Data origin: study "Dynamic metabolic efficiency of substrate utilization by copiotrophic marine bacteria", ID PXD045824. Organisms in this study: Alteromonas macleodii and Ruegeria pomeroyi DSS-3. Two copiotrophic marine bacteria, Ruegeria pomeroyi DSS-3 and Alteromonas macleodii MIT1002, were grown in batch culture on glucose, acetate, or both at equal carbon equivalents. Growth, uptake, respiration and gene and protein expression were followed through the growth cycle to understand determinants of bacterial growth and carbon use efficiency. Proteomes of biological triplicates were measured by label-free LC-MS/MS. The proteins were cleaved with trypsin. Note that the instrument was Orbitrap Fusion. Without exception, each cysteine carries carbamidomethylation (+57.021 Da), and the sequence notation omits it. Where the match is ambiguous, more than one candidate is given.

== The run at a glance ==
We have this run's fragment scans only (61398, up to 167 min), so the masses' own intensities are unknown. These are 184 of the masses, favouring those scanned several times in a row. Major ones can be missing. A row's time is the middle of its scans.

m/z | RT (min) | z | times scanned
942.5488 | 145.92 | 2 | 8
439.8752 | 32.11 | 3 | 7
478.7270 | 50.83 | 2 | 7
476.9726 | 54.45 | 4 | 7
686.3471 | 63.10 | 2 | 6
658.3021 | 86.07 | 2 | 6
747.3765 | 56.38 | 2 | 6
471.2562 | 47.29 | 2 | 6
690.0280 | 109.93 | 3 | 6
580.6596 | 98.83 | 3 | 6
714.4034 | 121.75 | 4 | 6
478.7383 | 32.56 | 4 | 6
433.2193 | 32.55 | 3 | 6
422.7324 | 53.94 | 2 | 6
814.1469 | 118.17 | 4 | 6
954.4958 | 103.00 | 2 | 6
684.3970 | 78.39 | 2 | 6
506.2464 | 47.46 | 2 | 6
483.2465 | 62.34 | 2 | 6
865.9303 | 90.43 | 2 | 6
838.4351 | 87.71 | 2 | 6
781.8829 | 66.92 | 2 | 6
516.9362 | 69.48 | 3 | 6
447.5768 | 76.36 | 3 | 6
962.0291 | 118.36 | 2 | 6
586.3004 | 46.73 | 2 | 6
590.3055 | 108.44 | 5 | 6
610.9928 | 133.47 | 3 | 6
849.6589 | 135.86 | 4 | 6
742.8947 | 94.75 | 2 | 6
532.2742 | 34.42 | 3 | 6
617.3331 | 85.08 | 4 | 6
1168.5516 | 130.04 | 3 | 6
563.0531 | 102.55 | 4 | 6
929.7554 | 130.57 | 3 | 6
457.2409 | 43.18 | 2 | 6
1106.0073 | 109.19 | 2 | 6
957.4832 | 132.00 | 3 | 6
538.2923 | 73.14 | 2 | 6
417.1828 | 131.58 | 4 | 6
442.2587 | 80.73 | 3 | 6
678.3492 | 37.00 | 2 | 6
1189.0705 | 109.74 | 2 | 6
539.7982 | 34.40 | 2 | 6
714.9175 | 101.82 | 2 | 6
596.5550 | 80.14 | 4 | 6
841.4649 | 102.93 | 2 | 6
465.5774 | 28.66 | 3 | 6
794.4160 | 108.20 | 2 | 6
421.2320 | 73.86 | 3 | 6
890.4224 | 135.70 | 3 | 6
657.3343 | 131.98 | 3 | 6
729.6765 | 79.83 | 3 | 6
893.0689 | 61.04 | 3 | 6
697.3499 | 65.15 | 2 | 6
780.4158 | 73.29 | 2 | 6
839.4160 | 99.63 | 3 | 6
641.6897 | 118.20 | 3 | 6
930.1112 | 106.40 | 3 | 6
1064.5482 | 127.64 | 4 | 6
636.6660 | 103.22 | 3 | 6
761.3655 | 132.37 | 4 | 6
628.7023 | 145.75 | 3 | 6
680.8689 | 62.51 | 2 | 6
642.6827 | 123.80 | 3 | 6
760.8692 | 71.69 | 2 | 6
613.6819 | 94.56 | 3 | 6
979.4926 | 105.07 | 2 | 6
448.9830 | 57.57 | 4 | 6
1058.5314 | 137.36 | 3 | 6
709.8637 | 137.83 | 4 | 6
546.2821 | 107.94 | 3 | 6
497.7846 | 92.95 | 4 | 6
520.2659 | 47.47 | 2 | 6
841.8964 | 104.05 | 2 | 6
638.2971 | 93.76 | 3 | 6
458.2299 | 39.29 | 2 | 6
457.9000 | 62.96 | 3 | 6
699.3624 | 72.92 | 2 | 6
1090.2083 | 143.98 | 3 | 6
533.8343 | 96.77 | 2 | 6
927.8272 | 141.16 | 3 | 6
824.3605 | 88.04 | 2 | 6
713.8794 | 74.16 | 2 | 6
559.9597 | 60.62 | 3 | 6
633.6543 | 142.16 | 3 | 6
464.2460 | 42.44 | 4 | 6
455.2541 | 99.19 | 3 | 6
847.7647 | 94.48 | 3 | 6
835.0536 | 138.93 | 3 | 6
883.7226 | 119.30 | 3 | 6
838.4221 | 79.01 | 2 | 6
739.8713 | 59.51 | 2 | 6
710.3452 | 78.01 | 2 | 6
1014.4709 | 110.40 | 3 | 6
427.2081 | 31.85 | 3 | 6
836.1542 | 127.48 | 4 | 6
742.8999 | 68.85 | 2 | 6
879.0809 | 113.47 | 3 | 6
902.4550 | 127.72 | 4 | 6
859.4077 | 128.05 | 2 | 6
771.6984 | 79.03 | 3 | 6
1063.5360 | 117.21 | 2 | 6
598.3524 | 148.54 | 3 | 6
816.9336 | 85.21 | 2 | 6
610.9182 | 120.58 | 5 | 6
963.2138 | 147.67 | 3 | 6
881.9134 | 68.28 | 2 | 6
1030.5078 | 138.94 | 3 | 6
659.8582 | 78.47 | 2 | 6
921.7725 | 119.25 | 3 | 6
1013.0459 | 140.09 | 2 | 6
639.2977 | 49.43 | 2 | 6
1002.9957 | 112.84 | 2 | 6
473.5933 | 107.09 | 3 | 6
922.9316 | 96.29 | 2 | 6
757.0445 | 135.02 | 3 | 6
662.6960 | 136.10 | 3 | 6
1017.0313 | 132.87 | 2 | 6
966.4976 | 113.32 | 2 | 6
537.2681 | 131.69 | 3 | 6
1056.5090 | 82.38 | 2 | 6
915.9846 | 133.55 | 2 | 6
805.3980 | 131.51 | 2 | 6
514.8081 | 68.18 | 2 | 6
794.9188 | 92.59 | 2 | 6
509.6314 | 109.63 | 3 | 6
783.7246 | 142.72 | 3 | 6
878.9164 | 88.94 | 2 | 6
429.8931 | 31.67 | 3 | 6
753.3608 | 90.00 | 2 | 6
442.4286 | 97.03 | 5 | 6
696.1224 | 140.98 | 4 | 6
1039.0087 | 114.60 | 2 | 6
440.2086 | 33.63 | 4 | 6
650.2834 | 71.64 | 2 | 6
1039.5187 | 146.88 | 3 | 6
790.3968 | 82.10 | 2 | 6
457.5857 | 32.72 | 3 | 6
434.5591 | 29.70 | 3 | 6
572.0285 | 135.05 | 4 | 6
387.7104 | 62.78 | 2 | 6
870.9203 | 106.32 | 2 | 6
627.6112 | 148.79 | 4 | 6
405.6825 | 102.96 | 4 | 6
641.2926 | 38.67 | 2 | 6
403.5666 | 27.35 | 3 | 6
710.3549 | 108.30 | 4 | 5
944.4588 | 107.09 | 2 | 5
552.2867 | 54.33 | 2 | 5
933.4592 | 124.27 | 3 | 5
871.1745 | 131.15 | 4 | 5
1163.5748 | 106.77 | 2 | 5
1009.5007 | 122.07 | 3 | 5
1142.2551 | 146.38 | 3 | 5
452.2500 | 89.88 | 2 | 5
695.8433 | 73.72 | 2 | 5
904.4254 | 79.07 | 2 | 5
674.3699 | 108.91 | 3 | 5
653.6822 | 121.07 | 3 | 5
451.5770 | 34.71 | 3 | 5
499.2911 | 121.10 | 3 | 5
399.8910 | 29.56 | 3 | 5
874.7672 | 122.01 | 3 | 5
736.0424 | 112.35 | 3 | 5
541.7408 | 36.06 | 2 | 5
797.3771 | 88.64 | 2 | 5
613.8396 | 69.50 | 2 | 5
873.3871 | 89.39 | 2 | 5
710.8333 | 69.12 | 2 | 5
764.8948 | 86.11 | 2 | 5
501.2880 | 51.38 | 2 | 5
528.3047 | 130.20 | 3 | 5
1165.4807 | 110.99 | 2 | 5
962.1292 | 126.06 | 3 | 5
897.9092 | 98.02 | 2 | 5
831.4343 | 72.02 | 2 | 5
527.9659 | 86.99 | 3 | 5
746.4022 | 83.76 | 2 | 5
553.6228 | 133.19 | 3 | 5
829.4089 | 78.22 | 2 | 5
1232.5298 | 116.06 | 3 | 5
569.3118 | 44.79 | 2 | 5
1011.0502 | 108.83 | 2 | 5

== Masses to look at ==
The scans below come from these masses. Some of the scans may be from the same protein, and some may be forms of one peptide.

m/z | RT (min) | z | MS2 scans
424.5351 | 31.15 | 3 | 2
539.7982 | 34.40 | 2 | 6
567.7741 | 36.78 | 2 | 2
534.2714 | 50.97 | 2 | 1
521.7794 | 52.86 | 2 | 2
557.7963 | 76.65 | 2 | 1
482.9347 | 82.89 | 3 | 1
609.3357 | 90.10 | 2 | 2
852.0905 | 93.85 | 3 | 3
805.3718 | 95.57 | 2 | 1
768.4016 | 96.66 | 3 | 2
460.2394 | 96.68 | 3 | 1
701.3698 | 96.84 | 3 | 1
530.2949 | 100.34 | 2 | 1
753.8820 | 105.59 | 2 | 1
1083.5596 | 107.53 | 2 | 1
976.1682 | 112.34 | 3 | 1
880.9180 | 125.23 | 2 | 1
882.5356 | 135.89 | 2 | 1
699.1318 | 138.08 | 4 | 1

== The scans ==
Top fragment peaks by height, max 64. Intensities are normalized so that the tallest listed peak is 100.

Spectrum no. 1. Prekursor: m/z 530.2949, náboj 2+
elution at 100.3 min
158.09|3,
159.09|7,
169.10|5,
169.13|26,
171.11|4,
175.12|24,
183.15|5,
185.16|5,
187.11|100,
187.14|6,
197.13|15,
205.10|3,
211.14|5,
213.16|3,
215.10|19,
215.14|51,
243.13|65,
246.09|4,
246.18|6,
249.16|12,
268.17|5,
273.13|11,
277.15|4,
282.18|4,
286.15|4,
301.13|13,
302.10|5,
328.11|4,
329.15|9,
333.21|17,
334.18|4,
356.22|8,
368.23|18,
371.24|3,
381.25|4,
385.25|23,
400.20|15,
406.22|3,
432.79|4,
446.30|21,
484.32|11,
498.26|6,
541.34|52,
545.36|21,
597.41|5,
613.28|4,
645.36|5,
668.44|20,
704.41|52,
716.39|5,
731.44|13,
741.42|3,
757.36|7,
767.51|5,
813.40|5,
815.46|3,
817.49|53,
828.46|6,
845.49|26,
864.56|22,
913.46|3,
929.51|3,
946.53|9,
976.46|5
Peak assignments: y2 +VK = 246.18, y3 +S = 333.21, y4 +L = 446.30, y5 +V = 545.36, y6 +W = 731.44, y7 +N = 845.49, b2 +DV = 215.10, b3 +N = 329.15, y4-NH3^2 = 215.14, y7-NH3 = 828.46, a2 = 187.11, VNW internal = 400.20, imm W = 159.09
Candidate sequences:
- DVNWVLSVK [0.99]
Likely also present: LELYGVPIR, charge 2, m/z 530.31; its peaks: y1 = 175.12, b2 = 243.13, b3 = 356.22, y3 = 385.25, y4 = 484.32, y5 = 541.34, y6 = 704.41, y7 = 817.49, y8 = 946.53

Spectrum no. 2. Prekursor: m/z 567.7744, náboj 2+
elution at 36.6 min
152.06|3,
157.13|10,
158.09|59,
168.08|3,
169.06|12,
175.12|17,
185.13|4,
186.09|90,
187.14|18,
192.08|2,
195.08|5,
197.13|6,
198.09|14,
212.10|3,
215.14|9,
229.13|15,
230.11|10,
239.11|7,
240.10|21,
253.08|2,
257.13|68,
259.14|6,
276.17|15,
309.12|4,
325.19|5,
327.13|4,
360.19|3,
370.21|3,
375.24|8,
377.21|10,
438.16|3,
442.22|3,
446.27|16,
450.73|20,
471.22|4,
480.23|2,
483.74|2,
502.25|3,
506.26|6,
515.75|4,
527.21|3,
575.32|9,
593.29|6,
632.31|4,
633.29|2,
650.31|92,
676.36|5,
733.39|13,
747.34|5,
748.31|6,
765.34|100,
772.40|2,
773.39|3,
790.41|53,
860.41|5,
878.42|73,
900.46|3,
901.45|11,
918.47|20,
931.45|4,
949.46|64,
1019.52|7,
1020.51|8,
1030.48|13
Peak assignments: y1 +R = 175.12, y2 +T = 276.17, y3 +T = 377.21, y4 +E = 506.26, y5 +S = 593.29, y6 +G = 650.31, y7 +D = 765.34, y8 +L = 878.42, y9 +A = 949.46, b2 +NA = 186.09, b3 +A = 257.13, b4 +L = 370.21, y2-NH3 = 259.14, y3-NH3 = 360.19, y6-H2O = 632.31, y6-NH3 = 633.29, y7-H2O = 747.34, y7-NH3 = 748.31, y8-H2O = 860.41, y9-H2O = 931.45, b2-H2O = 168.08, b2-NH3 = 169.06, b3-H2O = 239.11, b3-NH3 = 240.10, a2 = 158.09, a3 = 229.13, AL-CO internal = 157.13, AL internal = 185.13
Candidate sequences:
- NAALDGSETTR [0.99]
Likely also present: ITQGGTEAVTR, charge 2, m/z 566.80; its peaks: b2 = 215.14, y3 = 375.24, y4 = 446.27, y5 = 575.32, y6 = 676.36, y7 = 733.39, y8 = 790.41, y9 = 918.47

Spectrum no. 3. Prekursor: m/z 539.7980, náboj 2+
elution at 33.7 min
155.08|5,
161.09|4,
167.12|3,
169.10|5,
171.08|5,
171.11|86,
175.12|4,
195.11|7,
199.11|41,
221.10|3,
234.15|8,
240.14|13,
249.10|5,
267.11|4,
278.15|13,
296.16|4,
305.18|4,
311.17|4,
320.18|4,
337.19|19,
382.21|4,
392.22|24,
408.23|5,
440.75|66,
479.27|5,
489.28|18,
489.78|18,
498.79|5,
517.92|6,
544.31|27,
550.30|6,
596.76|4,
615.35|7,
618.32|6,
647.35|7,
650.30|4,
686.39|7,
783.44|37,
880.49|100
Peak assignments: y2 +SK = 234.15, y3 +A = 305.18, y6 +PAA = 544.31, y7 +A = 615.35, y8 +A = 686.39, y9 +P = 783.44, y9^2 = 392.22, y10 +P = 880.49, y10^2 = 440.75, y11^2 +P = 489.28, b2 +TP = 199.11, b3 +P = 296.16, b3-H2O = 278.15, a2 = 171.11, PP-CO internal = 167.12, PA internal = 169.10, PP internal = 195.11, PAA internal = 240.14, AAPA internal = 311.17, PPAA internal = 337.19, PAAPA internal = 408.23, PAAPAA internal = 479.27, y11^2 iso1 = 489.78
Candidate sequences:
- TPPPAAPAAASK [0.99]

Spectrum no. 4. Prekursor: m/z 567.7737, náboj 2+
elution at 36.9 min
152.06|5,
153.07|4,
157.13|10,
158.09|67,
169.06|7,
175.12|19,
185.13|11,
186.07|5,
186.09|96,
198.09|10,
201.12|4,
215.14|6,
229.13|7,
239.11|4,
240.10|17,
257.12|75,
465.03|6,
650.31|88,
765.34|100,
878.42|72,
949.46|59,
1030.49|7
The same precursor as scan 2 and at about the same time. The peaks in common include that scan's b2, b3, y1, y6, y7, y8 and y9.
Peak assignments: y1 +R = 175.12, y6 = 650.31, y7 +D = 765.34, y8 +L = 878.42, y9 +A = 949.46, b2 +NA = 186.09, b3 +A = 257.12, b2-NH3 = 169.06, b3-H2O = 239.11, b3-NH3 = 240.10, a2 = 158.09, a3 = 229.13, AL-CO internal = 157.13, AL internal = 185.13
Candidate sequences:
- NAALDGSETTR [0.99]

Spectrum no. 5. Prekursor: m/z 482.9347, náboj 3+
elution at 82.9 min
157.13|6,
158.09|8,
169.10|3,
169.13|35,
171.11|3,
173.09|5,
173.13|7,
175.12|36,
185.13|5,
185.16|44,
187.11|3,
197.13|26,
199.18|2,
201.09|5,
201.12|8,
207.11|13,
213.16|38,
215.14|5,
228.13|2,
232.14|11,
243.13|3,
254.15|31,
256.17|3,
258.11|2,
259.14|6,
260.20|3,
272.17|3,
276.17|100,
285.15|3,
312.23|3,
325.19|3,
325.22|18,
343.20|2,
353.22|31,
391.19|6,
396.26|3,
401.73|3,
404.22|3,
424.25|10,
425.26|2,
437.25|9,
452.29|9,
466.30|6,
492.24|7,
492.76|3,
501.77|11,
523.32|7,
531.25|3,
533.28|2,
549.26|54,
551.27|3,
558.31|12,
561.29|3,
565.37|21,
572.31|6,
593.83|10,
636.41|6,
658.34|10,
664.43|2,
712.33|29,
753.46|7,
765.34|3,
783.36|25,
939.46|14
Peak assignments: y1 +R = 175.12, y2 +T = 276.17, y3 +D = 391.19, y4 +T = 492.24, y5 +G = 549.26, y6 +Y = 712.33, y7 +A = 783.36, y9 +GV = 939.46, b2 +VI = 213.16, b3 +V = 312.23, b6 +PVG = 565.37, b7 +V = 664.43, y1-NH3 = 158.09, y2-NH3 = 259.14, y5-H2O = 531.25, a2 = 185.16, VP-CO internal = 169.13, VA internal = 171.11, VP internal = 197.13, GVA internal = 228.13, PVG internal = 254.15, VGV internal = 256.17, VPVG internal = 353.22
Candidate sequences:
- VIVPVGVAYGTDTR [0.99]

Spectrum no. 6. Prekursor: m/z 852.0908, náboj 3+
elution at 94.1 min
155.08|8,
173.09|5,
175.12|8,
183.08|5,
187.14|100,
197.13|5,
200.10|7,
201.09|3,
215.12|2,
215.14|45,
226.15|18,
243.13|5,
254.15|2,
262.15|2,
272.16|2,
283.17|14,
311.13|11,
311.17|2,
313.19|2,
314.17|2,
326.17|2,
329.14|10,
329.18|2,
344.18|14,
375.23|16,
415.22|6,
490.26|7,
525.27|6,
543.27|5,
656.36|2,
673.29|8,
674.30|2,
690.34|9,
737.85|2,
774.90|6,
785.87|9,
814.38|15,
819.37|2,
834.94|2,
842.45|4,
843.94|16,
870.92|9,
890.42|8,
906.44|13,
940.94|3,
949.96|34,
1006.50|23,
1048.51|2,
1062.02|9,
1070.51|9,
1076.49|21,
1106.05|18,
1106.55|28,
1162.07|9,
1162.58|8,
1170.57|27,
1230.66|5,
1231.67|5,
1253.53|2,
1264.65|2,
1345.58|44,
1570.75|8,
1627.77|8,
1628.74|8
Peak assignments: y1 +R = 175.12, y2 +S = 262.15, y3 +I = 375.23, y4 +D = 490.26, y6 +AE = 690.34, y7 +E = 819.37, y8 +A = 890.42, y10 +GE = 1076.49, y13 +PGD = 1345.58, y13^2 = 673.29, y15 +PK = 1570.75, y15^2 = 785.87, y16 +G = 1627.77, y16^2 = 814.38, y17^2 +L = 870.92, y18^2 +A = 906.44, y19^2 +S = 949.96, y20^2 +I = 1006.50, y21^2 +Q = 1070.51, y22^2 +A = 1106.05, y23^2 +E = 1170.57, b2 +TL = 215.14, b3 +E = 344.18, b4 +A = 415.22, b5 +Q = 543.27, b6 +I = 656.36, y19-H2O^2 = 940.94, y21-NH3^2 = 1062.02, y23-NH3^2 = 1162.07, b2-H2O = 197.13, b3-H2O = 326.17, b5-H2O = 525.27, a2 = 187.14, GP internal = 155.08, EA-CO internal = 173.09, EA-H2O internal = 183.08, AQ internal = 200.10, EA internal = 201.09, PK internal = 226.15, LE internal = 243.13, ISA-H2O internal = 254.15, ISA internal = 272.16, GPK internal = 283.17, EAQ-H2O internal = 311.13, AQI internal = 313.19, LEA internal = 314.17, EAQ internal = 329.14, QIS internal = 329.18, y22^2 iso1 = 1106.55
Candidate sequences:
- TLEAQISALGPKPGDGEAEAEDISR [0.99]

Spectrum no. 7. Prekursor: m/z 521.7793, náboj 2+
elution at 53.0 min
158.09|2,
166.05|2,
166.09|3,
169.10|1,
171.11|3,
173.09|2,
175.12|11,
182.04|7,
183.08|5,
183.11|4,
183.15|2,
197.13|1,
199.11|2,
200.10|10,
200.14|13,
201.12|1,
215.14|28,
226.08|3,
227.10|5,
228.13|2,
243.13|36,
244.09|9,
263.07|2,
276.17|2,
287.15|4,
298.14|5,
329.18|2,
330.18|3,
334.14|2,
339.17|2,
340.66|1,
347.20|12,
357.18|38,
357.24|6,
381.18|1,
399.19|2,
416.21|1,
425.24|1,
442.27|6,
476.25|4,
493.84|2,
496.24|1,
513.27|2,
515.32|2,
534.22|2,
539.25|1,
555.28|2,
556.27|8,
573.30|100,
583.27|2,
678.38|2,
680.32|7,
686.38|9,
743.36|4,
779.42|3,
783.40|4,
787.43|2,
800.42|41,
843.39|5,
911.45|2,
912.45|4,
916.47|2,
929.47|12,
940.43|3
Peak assignments: y1 +R = 175.12, y2 +T = 276.17, y3 +A = 347.20, y4 +E = 476.25, y5 +P = 573.30, y5^2 = 287.15, y6 +I = 686.38, y7 +N = 800.42, y8 +E = 929.47, b2 +IE = 243.13, b3 +N = 357.18, y1-NH3 = 158.09, y3-NH3 = 330.18, y5-H2O = 555.28, y5-NH3 = 556.27, y7-NH3 = 783.40, y8-H2O = 911.45, y8-NH3 = 912.45, b3-H2O = 339.17, a2 = 215.14, a3 = 329.18, parent-NH3^2 = 513.27, AT internal = 173.09, PE-CO internal = 199.11, NI-CO internal = 200.14, EN-H2O internal = 226.08, PE internal = 227.10, NI internal = 228.13, EN internal = 244.09, PEA internal = 298.14, PEAT internal = 399.19
Candidate sequences:
- IENIPEATR [0.65]
- LENIPEATR [0.30]

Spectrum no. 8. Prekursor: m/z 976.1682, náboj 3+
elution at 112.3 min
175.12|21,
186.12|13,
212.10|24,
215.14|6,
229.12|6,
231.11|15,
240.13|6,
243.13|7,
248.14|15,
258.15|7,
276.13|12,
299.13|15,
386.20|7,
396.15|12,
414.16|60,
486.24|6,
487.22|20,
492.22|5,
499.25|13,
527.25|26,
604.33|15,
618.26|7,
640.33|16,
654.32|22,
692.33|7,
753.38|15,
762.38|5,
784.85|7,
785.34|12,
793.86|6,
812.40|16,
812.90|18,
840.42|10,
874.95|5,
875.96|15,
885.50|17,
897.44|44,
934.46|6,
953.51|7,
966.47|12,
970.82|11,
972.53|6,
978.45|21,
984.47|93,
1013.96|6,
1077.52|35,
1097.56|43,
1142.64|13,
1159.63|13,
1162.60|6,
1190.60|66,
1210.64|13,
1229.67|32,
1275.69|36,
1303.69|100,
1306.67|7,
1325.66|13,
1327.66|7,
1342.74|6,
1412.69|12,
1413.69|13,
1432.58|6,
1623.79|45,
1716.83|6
Peak assignments: y1 +R = 175.12, y5 = 654.32, y6 +V = 753.38, y7 +S = 840.42, y8 +G = 897.44, y9 +S = 984.47, y10 +I = 1097.56, y11 +L = 1210.64, y12 +D = 1325.66, y13 +S = 1412.69, y15 +PN = 1623.79, y15^2 = 812.40, b2 +IE = 243.13, b6 = 762.38, b8 +TD = 978.45, b9 +V = 1077.52, b10 +I = 1190.60, b11 +I = 1303.69, b15 = 1716.83, y9-H2O = 966.47, a2 = 215.14, a10 = 1162.60, a11 = 1275.69, PN internal = 212.10, DL internal = 229.12, ISG-H2O internal = 240.13, ISG internal = 258.15, PNS internal = 299.13, PNSD internal = 414.16, PNSDL internal = 527.25, PNSDLI internal = 640.33, y15^2 iso1 = 812.90, y13 iso1 = 1413.69
Candidate sequences:
- IETFDRTDVIIPNSDLISGSVTNYTR [0.99]

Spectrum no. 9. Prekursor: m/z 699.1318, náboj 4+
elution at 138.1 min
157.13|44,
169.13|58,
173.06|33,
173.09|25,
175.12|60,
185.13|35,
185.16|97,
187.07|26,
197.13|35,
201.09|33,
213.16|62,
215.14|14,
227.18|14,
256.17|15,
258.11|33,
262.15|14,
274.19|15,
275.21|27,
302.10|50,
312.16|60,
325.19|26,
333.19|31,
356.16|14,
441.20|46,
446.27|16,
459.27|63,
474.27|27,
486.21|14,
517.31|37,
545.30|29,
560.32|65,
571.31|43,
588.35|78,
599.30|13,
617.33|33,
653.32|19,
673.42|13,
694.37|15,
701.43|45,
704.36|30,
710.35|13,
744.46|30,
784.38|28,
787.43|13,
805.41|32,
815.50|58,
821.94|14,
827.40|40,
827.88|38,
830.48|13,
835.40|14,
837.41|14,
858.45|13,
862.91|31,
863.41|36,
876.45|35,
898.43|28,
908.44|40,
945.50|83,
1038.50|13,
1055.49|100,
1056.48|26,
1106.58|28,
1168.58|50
Peak assignments: no assignments
Candidate sequences: none found

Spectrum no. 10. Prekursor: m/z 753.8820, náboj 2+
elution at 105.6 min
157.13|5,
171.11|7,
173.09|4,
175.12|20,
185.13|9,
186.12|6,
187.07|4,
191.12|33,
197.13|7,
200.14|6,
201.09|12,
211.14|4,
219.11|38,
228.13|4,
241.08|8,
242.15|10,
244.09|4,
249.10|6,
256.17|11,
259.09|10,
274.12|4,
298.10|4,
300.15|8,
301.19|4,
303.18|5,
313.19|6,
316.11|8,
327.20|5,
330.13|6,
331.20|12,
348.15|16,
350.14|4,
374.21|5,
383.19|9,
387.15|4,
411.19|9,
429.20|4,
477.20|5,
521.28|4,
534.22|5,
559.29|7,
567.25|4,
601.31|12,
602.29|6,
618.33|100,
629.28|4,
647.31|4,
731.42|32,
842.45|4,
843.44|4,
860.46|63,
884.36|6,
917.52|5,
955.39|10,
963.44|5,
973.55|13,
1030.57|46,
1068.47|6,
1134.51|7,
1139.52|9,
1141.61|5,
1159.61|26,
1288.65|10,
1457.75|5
Peak assignments: y1 +R = 175.12, y2 +Q = 303.18, y3 +A = 374.21, y4 +F = 521.28, y5 +P = 618.33, y6 +I = 731.42, y7 +E = 860.46, y8 +I = 973.55, y9 +G = 1030.57, y10 +E = 1159.61, y11 +E = 1288.65, b2 +FA = 219.11, b3 +E = 348.15, b4 +E = 477.20, b5 +G = 534.22, b6 +I = 647.31, y5-NH3 = 601.31, y7-H2O = 842.45, y7-NH3 = 843.44, a2 = 191.12, GI internal = 171.11, AE-CO internal = 173.09, EG internal = 187.07, AE internal = 201.09, IP internal = 211.14, EE-H2O internal = 241.08, EE internal = 259.09, EEG-H2O internal = 298.10, EGI internal = 300.15, EEG internal = 316.11, AEE internal = 330.13, AEEG internal = 387.15, EEGI internal = 429.20
Candidate sequences:
- FAEEGIEIPFAQR [0.99]
Likely also present: ALAIALAMGEGYGDR, charge 2, m/z 754.38; its peaks: b2 = 185.13, b3 = 256.17, y5 = 567.25, y8 = 884.36, y9 = 955.39, y10 = 1068.47, y11 = 1139.52

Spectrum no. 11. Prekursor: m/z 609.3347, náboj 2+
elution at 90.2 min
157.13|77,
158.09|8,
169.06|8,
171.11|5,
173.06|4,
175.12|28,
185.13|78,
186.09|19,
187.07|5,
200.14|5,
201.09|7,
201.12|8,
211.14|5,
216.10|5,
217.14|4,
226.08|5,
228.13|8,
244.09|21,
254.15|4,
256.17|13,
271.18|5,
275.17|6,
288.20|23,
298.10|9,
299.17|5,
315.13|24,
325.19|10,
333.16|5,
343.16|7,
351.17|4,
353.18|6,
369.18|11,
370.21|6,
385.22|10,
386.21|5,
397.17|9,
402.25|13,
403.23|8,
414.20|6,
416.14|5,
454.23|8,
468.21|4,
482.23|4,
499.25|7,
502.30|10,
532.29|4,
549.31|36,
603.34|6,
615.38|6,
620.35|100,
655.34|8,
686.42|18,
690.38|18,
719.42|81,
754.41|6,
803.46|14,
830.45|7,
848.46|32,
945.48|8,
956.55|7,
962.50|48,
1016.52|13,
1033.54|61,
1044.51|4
Peak assignments: y1 +R = 175.12, y2 +I = 288.20, y3 +N = 402.25, y4 +F = 549.31, y5 +A = 620.35, y6 +V = 719.42, y7 +E = 848.46, y8 +N = 962.50, y9 +A = 1033.54, b2 +AL = 185.13, b3 +A = 256.17, b4 +N = 370.21, b5 +E = 499.25, y1-NH3 = 158.09, y2-NH3 = 271.18, y3-NH3 = 385.22, y4-NH3 = 532.29, y7-H2O = 830.45, y8-NH3 = 945.48, y9-NH3 = 1016.52, b4-NH3 = 353.18, b5-NH3 = 482.23, a2 = 157.13, VA internal = 171.11, AN internal = 186.09, NI-CO internal = 200.14, NE-CO internal = 216.10, NE-H2O internal = 226.08, NI internal = 228.13, NE internal = 244.09, LAN internal = 299.17, ANE internal = 315.13, AFN internal = 333.16, NEV internal = 343.16, ANEV internal = 414.20
Candidate sequences:
- ALANEVAFNIR [0.99]

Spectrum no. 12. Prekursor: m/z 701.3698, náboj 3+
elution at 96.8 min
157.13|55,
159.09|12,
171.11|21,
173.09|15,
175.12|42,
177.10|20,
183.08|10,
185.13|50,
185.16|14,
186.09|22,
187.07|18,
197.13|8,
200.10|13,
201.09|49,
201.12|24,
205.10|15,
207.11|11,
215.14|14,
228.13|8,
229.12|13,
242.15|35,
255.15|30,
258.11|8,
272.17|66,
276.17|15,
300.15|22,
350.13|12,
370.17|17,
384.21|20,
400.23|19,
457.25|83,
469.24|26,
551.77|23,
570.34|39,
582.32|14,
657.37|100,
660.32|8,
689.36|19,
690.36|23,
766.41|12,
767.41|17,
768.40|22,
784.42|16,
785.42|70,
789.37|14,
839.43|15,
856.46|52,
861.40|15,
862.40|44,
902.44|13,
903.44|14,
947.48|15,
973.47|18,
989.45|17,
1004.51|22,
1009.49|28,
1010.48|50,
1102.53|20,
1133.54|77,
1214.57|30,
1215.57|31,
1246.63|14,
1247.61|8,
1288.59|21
Peak assignments: y1 +R = 175.12, y2 +P = 272.17, y3 +Q = 400.23, y4 +G = 457.25, y6 +SI = 657.37, y7 +Q = 785.42, y8 +A = 856.46, b6 = 582.32, b8 +TT = 784.42, b9 +Y = 947.48, b10 +G = 1004.51, b11 +E = 1133.54, b12 +L = 1246.63, y2-NH3 = 255.15, y7-H2O = 767.41, y7-NH3 = 768.40, y7-H2O^2 = 384.21, y8-NH3 = 839.43, b8-H2O = 766.41, LA-CO internal = 157.13, IG internal = 171.11, LA internal = 185.13, GQ internal = 186.09, GE internal = 187.07, AQ internal = 200.10, VT internal = 201.12, QV internal = 228.13, GEL internal = 300.15, YGE internal = 350.13, PSGQ internal = 370.17, PSGQV internal = 469.24
Candidate sequences:
- IPSGQVTTYGELAQSIGQPR [0.99]

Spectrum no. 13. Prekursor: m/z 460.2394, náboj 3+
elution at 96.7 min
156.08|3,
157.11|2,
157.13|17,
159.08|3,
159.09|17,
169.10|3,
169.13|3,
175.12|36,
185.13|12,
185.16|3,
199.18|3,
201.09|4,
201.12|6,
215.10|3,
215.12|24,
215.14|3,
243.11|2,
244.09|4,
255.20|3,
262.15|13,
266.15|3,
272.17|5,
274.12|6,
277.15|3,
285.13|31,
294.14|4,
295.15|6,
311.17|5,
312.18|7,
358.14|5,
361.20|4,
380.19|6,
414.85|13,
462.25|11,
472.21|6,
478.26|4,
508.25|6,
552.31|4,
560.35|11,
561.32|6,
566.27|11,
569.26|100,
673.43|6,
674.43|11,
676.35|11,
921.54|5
Peak assignments: y1 +R = 175.12, y2 +H = 312.18, y3 +C = 472.21, y4 +P = 569.26, y4^2 = 285.13, b3 +NPV = 311.17, y1-H2O = 157.11, y2-NH3 = 295.15, b3-NH3 = 294.14, b4-H2O = 380.19, b5-H2O = 566.27, SW internal = 274.12, imm W = 159.09
Candidate sequences:
- NPVSWLIPCHR [0.99]

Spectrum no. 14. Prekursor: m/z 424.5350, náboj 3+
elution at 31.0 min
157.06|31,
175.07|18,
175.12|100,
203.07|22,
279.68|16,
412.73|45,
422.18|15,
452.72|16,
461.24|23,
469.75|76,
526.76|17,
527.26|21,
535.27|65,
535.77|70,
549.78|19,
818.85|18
Peak assignments: y1 +R = 175.12, y4^2 +INR = 279.68, y6^2 +HE = 412.73, y7^2 +N = 469.75, y8^2 +M = 535.27, b2 +SD = 203.07, y7-NH3^2 = 461.24, y8-NH3^2 = 526.76, a2 = 175.07, y8-NH3^2 iso1 = 527.26, y8^2 iso1 = 535.77
Candidate sequences:
- SDMNHEINRR [0.99]

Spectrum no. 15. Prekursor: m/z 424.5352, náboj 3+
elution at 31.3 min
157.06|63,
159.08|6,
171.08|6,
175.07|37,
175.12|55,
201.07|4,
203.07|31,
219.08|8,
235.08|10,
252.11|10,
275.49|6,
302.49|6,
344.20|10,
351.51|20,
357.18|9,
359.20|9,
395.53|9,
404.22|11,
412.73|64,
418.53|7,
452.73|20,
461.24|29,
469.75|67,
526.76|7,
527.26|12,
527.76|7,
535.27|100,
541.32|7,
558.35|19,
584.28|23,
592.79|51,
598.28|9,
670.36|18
Same precursor as scan 14 and at about the same time. The peaks in common include that scan's b2, y1, y6^2, y7^2 and y8^2.
Peak assignments: y1 +R = 175.12, y4 +INR = 558.35, y5^2 +E = 344.20, y6^2 +H = 412.73, y7^2 +N = 469.75, y8^2 +M = 535.27, y8^3 = 357.18, y9^2 +D = 592.79, y9^3 = 395.53, b2 +SD = 203.07, y4-NH3 = 541.32, y5-NH3 = 670.36, y6-NH3^2 = 404.22, y7-NH3^2 = 461.24, y8-NH3^2 = 526.76, y9-NH3^2 = 584.28, a2 = 175.07, parent-H2O^3 = 418.53, NH internal = 252.11
Candidate sequences:
- SDMNHEINRR [0.99]

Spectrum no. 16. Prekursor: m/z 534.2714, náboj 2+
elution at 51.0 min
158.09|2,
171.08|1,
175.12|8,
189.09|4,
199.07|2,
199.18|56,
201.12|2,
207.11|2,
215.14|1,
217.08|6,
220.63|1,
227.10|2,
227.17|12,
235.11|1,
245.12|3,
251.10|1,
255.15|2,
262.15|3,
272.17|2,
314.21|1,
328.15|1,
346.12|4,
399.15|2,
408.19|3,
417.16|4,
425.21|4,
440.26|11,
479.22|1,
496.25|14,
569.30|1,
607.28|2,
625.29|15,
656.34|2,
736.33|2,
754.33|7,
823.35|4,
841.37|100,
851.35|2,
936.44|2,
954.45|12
Peak assignments: y1 +R = 175.12, y2 +S = 262.15, y3 +Y = 425.21, y4 +A = 496.25, y5 +E = 625.29, y6 +E = 754.33, y7 +S = 841.37, y8 +I = 954.45, b2 +II = 227.17, b3 +S = 314.21, y1-NH3 = 158.09, y2-NH3 = 245.12, y3-NH3 = 408.19, y4-NH3 = 479.22, y5-H2O = 607.28, y6-H2O = 736.33, y7-H2O = 823.35, y8-H2O = 936.44, a2 = 199.18, SE-CO internal = 189.09, SE-H2O internal = 199.07, IS internal = 201.12, AY-CO internal = 207.11, SE internal = 217.08, AY internal = 235.11, YS internal = 251.10, SEE internal = 346.12, SEEA internal = 417.16
Candidate sequences:
- IISEEAYSR [0.99]

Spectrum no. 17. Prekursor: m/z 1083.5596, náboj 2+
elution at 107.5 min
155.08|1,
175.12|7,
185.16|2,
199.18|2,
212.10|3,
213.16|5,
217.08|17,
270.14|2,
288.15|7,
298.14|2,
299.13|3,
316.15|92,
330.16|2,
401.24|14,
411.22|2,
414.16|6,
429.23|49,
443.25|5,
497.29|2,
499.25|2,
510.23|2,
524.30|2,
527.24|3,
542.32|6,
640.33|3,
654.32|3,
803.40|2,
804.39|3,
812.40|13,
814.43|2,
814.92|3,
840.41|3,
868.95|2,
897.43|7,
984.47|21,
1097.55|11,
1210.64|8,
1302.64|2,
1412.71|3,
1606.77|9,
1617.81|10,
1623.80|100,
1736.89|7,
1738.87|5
Peak assignments: y1 +R = 175.12, y5 = 654.32, y7 +SV = 840.41, y8 +G = 897.43, y9 +S = 984.47, y10 +I = 1097.55, y11 +L = 1210.64, y15 = 1623.80, y15^2 = 812.40, y16 +I = 1736.89, y16^2 = 868.95, b2 +TD = 217.08, b3 +V = 316.15, b4 +I = 429.23, b5 +I = 542.32, b14 = 1412.71, y15-NH3 = 1606.77, y15-H2O^2 = 803.40, b3-H2O = 298.14, b4-H2O = 411.22, b5-H2O = 524.30, a3 = 288.15, a4 = 401.24, VI-CO internal = 185.16, PN internal = 212.10, VI internal = 213.16, PNS internal = 299.13, PNSD internal = 414.16, PNSDL internal = 527.24, PNSDLI internal = 640.33
Candidate sequences:
- TDVIIPNSDLISGSVTNYTR via the M+1 peak [0.99]

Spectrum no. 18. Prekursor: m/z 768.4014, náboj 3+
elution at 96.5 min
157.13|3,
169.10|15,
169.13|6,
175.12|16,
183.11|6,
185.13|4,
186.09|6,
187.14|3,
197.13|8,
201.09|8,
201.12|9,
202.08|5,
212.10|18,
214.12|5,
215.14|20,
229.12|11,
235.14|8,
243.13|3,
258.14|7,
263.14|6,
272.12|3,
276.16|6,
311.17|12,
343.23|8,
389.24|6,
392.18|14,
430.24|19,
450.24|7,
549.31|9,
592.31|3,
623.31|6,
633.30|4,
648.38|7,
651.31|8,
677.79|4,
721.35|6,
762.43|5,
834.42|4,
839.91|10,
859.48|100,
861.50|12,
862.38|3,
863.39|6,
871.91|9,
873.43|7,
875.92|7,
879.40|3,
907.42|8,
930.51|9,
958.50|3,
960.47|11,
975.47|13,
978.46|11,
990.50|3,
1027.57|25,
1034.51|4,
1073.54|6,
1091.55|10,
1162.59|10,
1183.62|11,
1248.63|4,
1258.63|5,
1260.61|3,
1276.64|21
Peak assignments: y1 +R = 175.12, y3 +FQ = 450.24, y4 +V = 549.31, y5 +V = 648.38, y6 +N = 762.43, y7 +P = 859.48, y7^2 = 430.24, y8 +A = 930.51, y9 +P = 1027.57, b2 +EI = 243.13, b6 = 651.31, b8 +PM = 879.40, b9 +V = 978.46, b10 +L = 1091.55, b11 +A = 1162.59, b12 +N = 1276.64, b6-H2O = 633.30, b9-H2O = 960.47, b10-H2O = 1073.54, b12-H2O = 1258.63, a2 = 215.14, a6 = 623.31, IA-CO internal = 157.13, PA internal = 169.10, IA internal = 185.13, AN internal = 186.09, AE internal = 201.09, NP internal = 212.10, NV internal = 214.12, AEA internal = 272.12, PNV internal = 311.17
Candidate sequences:
- EIAEAHPMVLANPAPNVVFQR [0.99]

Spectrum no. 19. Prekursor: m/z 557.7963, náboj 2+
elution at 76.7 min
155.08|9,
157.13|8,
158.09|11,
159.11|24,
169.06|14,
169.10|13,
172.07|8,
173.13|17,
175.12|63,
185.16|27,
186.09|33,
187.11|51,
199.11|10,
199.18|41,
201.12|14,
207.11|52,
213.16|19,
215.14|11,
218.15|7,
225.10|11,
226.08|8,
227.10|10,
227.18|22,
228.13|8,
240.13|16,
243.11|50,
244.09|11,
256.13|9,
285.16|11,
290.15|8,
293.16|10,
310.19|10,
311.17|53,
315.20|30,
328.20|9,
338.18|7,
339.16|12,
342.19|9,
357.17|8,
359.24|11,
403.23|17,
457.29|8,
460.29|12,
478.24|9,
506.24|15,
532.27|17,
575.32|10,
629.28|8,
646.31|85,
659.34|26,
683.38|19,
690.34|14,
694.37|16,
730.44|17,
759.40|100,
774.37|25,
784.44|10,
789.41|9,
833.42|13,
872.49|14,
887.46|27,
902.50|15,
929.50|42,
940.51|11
Peak assignments: y1 +R = 175.12, y2 +D = 290.15, y3 +I = 403.23, y4 +E = 532.27, y5 +N = 646.31, y6 +I = 759.40, y7 +L = 872.49, y8 +G = 929.50, b2 +AN = 186.09, b3 +G = 243.11, y5-NH3 = 629.28, b2-NH3 = 169.06, b3-H2O = 225.10, b3-NH3 = 226.08, b4-H2O = 338.18, b4-NH3 = 339.16, a2 = 158.09, NGL internal = 285.16, INE internal = 357.17
Candidate sequences:
- ANGLINEIDR [0.99]

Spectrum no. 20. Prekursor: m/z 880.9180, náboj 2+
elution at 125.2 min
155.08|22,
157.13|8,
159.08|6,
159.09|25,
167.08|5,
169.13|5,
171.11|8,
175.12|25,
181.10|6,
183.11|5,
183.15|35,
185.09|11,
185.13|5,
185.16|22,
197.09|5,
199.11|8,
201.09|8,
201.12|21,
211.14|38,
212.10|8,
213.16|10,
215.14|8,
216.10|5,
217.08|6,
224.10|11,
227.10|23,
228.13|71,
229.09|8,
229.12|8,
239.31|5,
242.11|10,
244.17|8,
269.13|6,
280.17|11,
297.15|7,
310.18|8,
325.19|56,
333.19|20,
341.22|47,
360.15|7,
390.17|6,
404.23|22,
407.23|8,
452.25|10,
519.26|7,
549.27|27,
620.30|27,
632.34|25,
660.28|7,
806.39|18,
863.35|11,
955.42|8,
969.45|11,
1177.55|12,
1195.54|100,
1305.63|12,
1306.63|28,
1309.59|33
Peak assignments: y2 +WK = 333.19, y3 +A = 404.23, y4 +D = 519.26, y5 +T = 620.30, y6 +W = 806.39, y7 +Y = 969.45, y9 +PE = 1195.54, y10 +N = 1309.59, b2 +GP = 155.08, b3 +S = 242.11, b5 +PL = 452.25, b3-H2O = 224.10, b6-NH3 = 549.27, PLN internal = 325.19, PEY internal = 390.17, imm W = 159.09
Candidate sequences:
- GPSPLNPEYWTDAWK [0.99]
Likely also present: INLIPFNEWPGAPYK, charge 2, m/z 879.96; its peaks: b2 = 228.13, y2 = 310.18, b3 = 341.22, y3 = 407.23, y6 = 632.34, y11 = 1305.63

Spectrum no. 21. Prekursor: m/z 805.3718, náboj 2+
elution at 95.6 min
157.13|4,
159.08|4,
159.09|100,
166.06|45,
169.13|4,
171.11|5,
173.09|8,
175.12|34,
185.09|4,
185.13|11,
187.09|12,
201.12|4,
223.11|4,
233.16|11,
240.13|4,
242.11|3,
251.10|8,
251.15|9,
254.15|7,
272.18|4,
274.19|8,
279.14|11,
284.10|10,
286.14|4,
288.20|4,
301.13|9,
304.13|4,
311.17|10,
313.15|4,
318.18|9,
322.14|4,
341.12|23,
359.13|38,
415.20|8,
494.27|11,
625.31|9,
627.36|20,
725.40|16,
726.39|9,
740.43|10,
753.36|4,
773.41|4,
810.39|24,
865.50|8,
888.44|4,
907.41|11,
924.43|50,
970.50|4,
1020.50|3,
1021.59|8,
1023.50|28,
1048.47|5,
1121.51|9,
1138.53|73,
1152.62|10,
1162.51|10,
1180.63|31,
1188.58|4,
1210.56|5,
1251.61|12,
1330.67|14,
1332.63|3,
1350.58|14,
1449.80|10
Peak assignments: y1 +R = 175.12, y2 +V = 274.19, y4 +GY = 494.27, y5 +M = 625.31, y7 +GQ = 810.39, y8 +N = 924.43, y9 +V = 1023.50, y10 +D = 1138.53, y11 +I = 1251.61, b3 +GDW = 359.13, y8-NH3 = 907.41, y10-NH3 = 1121.51, b3-H2O = 341.12, DWI internal = 415.20, imm W = 159.09
Candidate sequences:
- GDWIDVNGQMGYVR [0.99]
Likely also present: IFGMNCDQVEEIR, charge 2, m/z 805.87; its peaks: y2 = 288.20, b3 = 318.18, y6 = 773.41, y7 = 888.44, y8 = 1048.47, y9 = 1162.51, y11 = 1350.58

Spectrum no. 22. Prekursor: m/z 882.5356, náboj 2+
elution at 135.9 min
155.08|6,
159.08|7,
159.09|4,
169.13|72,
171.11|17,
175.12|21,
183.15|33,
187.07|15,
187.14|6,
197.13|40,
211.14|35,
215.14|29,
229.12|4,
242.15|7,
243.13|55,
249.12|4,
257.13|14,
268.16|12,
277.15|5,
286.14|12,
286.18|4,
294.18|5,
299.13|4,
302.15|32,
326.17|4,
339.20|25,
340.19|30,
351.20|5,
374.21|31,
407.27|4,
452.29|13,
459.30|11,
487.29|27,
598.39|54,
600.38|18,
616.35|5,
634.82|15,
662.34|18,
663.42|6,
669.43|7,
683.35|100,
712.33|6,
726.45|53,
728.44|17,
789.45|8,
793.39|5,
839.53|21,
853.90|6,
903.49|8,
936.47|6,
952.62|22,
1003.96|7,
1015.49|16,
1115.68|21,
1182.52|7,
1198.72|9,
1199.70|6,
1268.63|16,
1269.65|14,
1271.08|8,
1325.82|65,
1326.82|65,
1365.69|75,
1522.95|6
Peak assignments: y5 = 598.39, y6 +A = 669.43, y7 +G = 726.45, y8 +I = 839.53, y9 +L = 952.62, y10 +Y = 1115.68, y12 +PL = 1325.82, b2 +LE = 243.13, b3 +P = 340.19, a2 = 215.14, IGA internal = 242.15, PVP internal = 294.18, EPV internal = 326.17, PLQ internal = 339.20, PLY internal = 374.21, PLQI internal = 452.29, PLYL internal = 487.29, PLYLI internal = 600.38, y12 iso1 = 1326.82
Candidate sequences:
- LEPVPLYLIGAPLQIK [0.99]
Likely also present: GLMVPPGVGFVFFNER, charge 2, m/z 883.46; its peaks: b2 = 171.11, y1 = 175.12, b3 = 302.15, y5 = 712.33, y11 = 1268.63, y12 = 1365.69

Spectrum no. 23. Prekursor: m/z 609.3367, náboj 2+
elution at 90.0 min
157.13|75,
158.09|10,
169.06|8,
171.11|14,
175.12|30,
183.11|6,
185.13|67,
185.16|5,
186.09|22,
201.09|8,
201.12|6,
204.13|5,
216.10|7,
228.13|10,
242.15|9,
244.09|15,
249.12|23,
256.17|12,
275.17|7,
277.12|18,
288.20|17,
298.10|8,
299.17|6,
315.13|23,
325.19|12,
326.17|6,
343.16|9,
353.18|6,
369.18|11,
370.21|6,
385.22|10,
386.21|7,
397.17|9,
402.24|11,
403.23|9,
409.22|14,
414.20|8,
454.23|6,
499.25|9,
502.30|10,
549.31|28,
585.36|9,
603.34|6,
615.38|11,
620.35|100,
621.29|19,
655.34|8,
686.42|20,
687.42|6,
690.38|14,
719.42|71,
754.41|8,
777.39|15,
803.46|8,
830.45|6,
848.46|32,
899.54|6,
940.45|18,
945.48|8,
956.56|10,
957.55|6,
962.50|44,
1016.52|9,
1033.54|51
The same precursor as scan 11 and at about the same time. The peaks in common include scan 11's y2, y3, y4, y5, y6, y7, y8 and y9.
Peak assignments: y1 +R = 175.12, y2 +I = 288.20, y3 +N = 402.24, y4 +F = 549.31, y5 +A = 620.35, y6 +V = 719.42, y7 +E = 848.46, y8 +N = 962.50, y9 +A = 1033.54, b2 +AL = 185.13, b3 +A = 256.17, b4 +N = 370.21, b5 +E = 499.25, y1-NH3 = 158.09, y3-NH3 = 385.22, y7-H2O = 830.45, y8-NH3 = 945.48, y9-NH3 = 1016.52, b4-NH3 = 353.18, a2 = 157.13, VA internal = 171.11, AN internal = 186.09, NE-CO internal = 216.10, NI internal = 228.13, NE internal = 244.09, LAN internal = 299.17, ANE internal = 315.13, NEV internal = 343.16, ANEV internal = 414.20
Candidate sequences:
- ALANEVAFNIR [0.99]
Likely also present: FEYGVPDSFR, charge 2, m/z 608.78; its peaks: b2 = 277.12, y3 = 409.22, y5 = 621.29, y7 = 777.39, y8 = 940.45

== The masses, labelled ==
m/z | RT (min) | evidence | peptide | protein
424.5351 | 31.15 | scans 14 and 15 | SDMNHEINRR | Mechanosensitive ion channel family protein (Q5LS48)
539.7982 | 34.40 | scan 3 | TPPPAAPAAASK | Mechanosensitive ion channel family protein (Q5LS48)
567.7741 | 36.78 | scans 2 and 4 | NAALDGSETTR | Mechanosensitive ion channel family protein (Q5LS48)
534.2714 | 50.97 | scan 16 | IISEEAYSR | Mechanosensitive ion channel family protein (Q5LS48)
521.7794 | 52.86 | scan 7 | IENIPEATR (I or L uncertain) | Mechanosensitive ion channel family protein (Q5LS48)
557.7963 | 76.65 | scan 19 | ANGLINEIDR | Mechanosensitive ion channel family protein (Q5LS48)
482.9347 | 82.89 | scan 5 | VIVPVGVAYGTDTR | Mechanosensitive ion channel family protein (Q5LS48)
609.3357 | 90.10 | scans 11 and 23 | ALANEVAFNIR | Mechanosensitive ion channel family protein (Q5LS48)
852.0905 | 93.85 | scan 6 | TLEAQISALGPKPGDGEAEAEDISR | Mechanosensitive ion channel family protein (Q5LS48)
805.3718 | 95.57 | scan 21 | GDWIDVNGQMGYVR | Mechanosensitive ion channel family protein (Q5LS48)
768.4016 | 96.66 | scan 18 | EIAEAHPMVLANPAPNVVFQR | Mechanosensitive ion channel family protein (Q5LS48)
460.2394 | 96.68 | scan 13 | NPVSWLIPCHR | methylated-DNA--[protein]-cysteine S-methyltransferase (Q5LMI5)
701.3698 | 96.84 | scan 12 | IPSGQVTTYGELAQSIGQPR | methylated-DNA--[protein]-cysteine S-methyltransferase (Q5LMI5)
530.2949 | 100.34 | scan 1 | DVNWVLSVK | Mechanosensitive ion channel family protein (Q5LS48)
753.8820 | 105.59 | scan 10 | FAEEGIEIPFAQR | Mechanosensitive ion channel family protein (Q5LS48)
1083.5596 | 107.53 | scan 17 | TDVIIPNSDLISGSVTNYTR via the M+1 peak | Mechanosensitive ion channel family protein (Q5LS48)
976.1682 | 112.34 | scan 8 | IETFDRTDVIIPNSDLISGSVTNYTR | Mechanosensitive ion channel family protein (Q5LS48)
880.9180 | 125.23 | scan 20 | GPSPLNPEYWTDAWK | Mechanosensitive ion channel family protein (Q5LS48)
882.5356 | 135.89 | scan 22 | LEPVPLYLIGAPLQIK | methylated-DNA--[protein]-cysteine S-methyltransferase (Q5LMI5)
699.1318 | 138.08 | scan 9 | unlabelled | -

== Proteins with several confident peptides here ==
- Scans 1, 2, 3, 4, 5, 6, 7, 8, 10, 11, 14, 15, 16, 17, 18, 19, 20, 21 and 23: 16 peptides of Mechanosensitive ion channel family protein (SPO1922, Q5LS48). These scans cover residues 92-116, 133-151, 165-179, 187-197, 348-356, 385-395, 626-639, 648-673, 680-693, 701-721, 737-768 and 782-793 of its 810 residues.
- Scans 12, 13 and 22: 3 peptides of methylated-DNA--[protein]-cysteine S-methyltransferase (SPO3578, Q5LMI5). These scans cover residues 188-203, 211-230 and 242-252 of its 283 residues.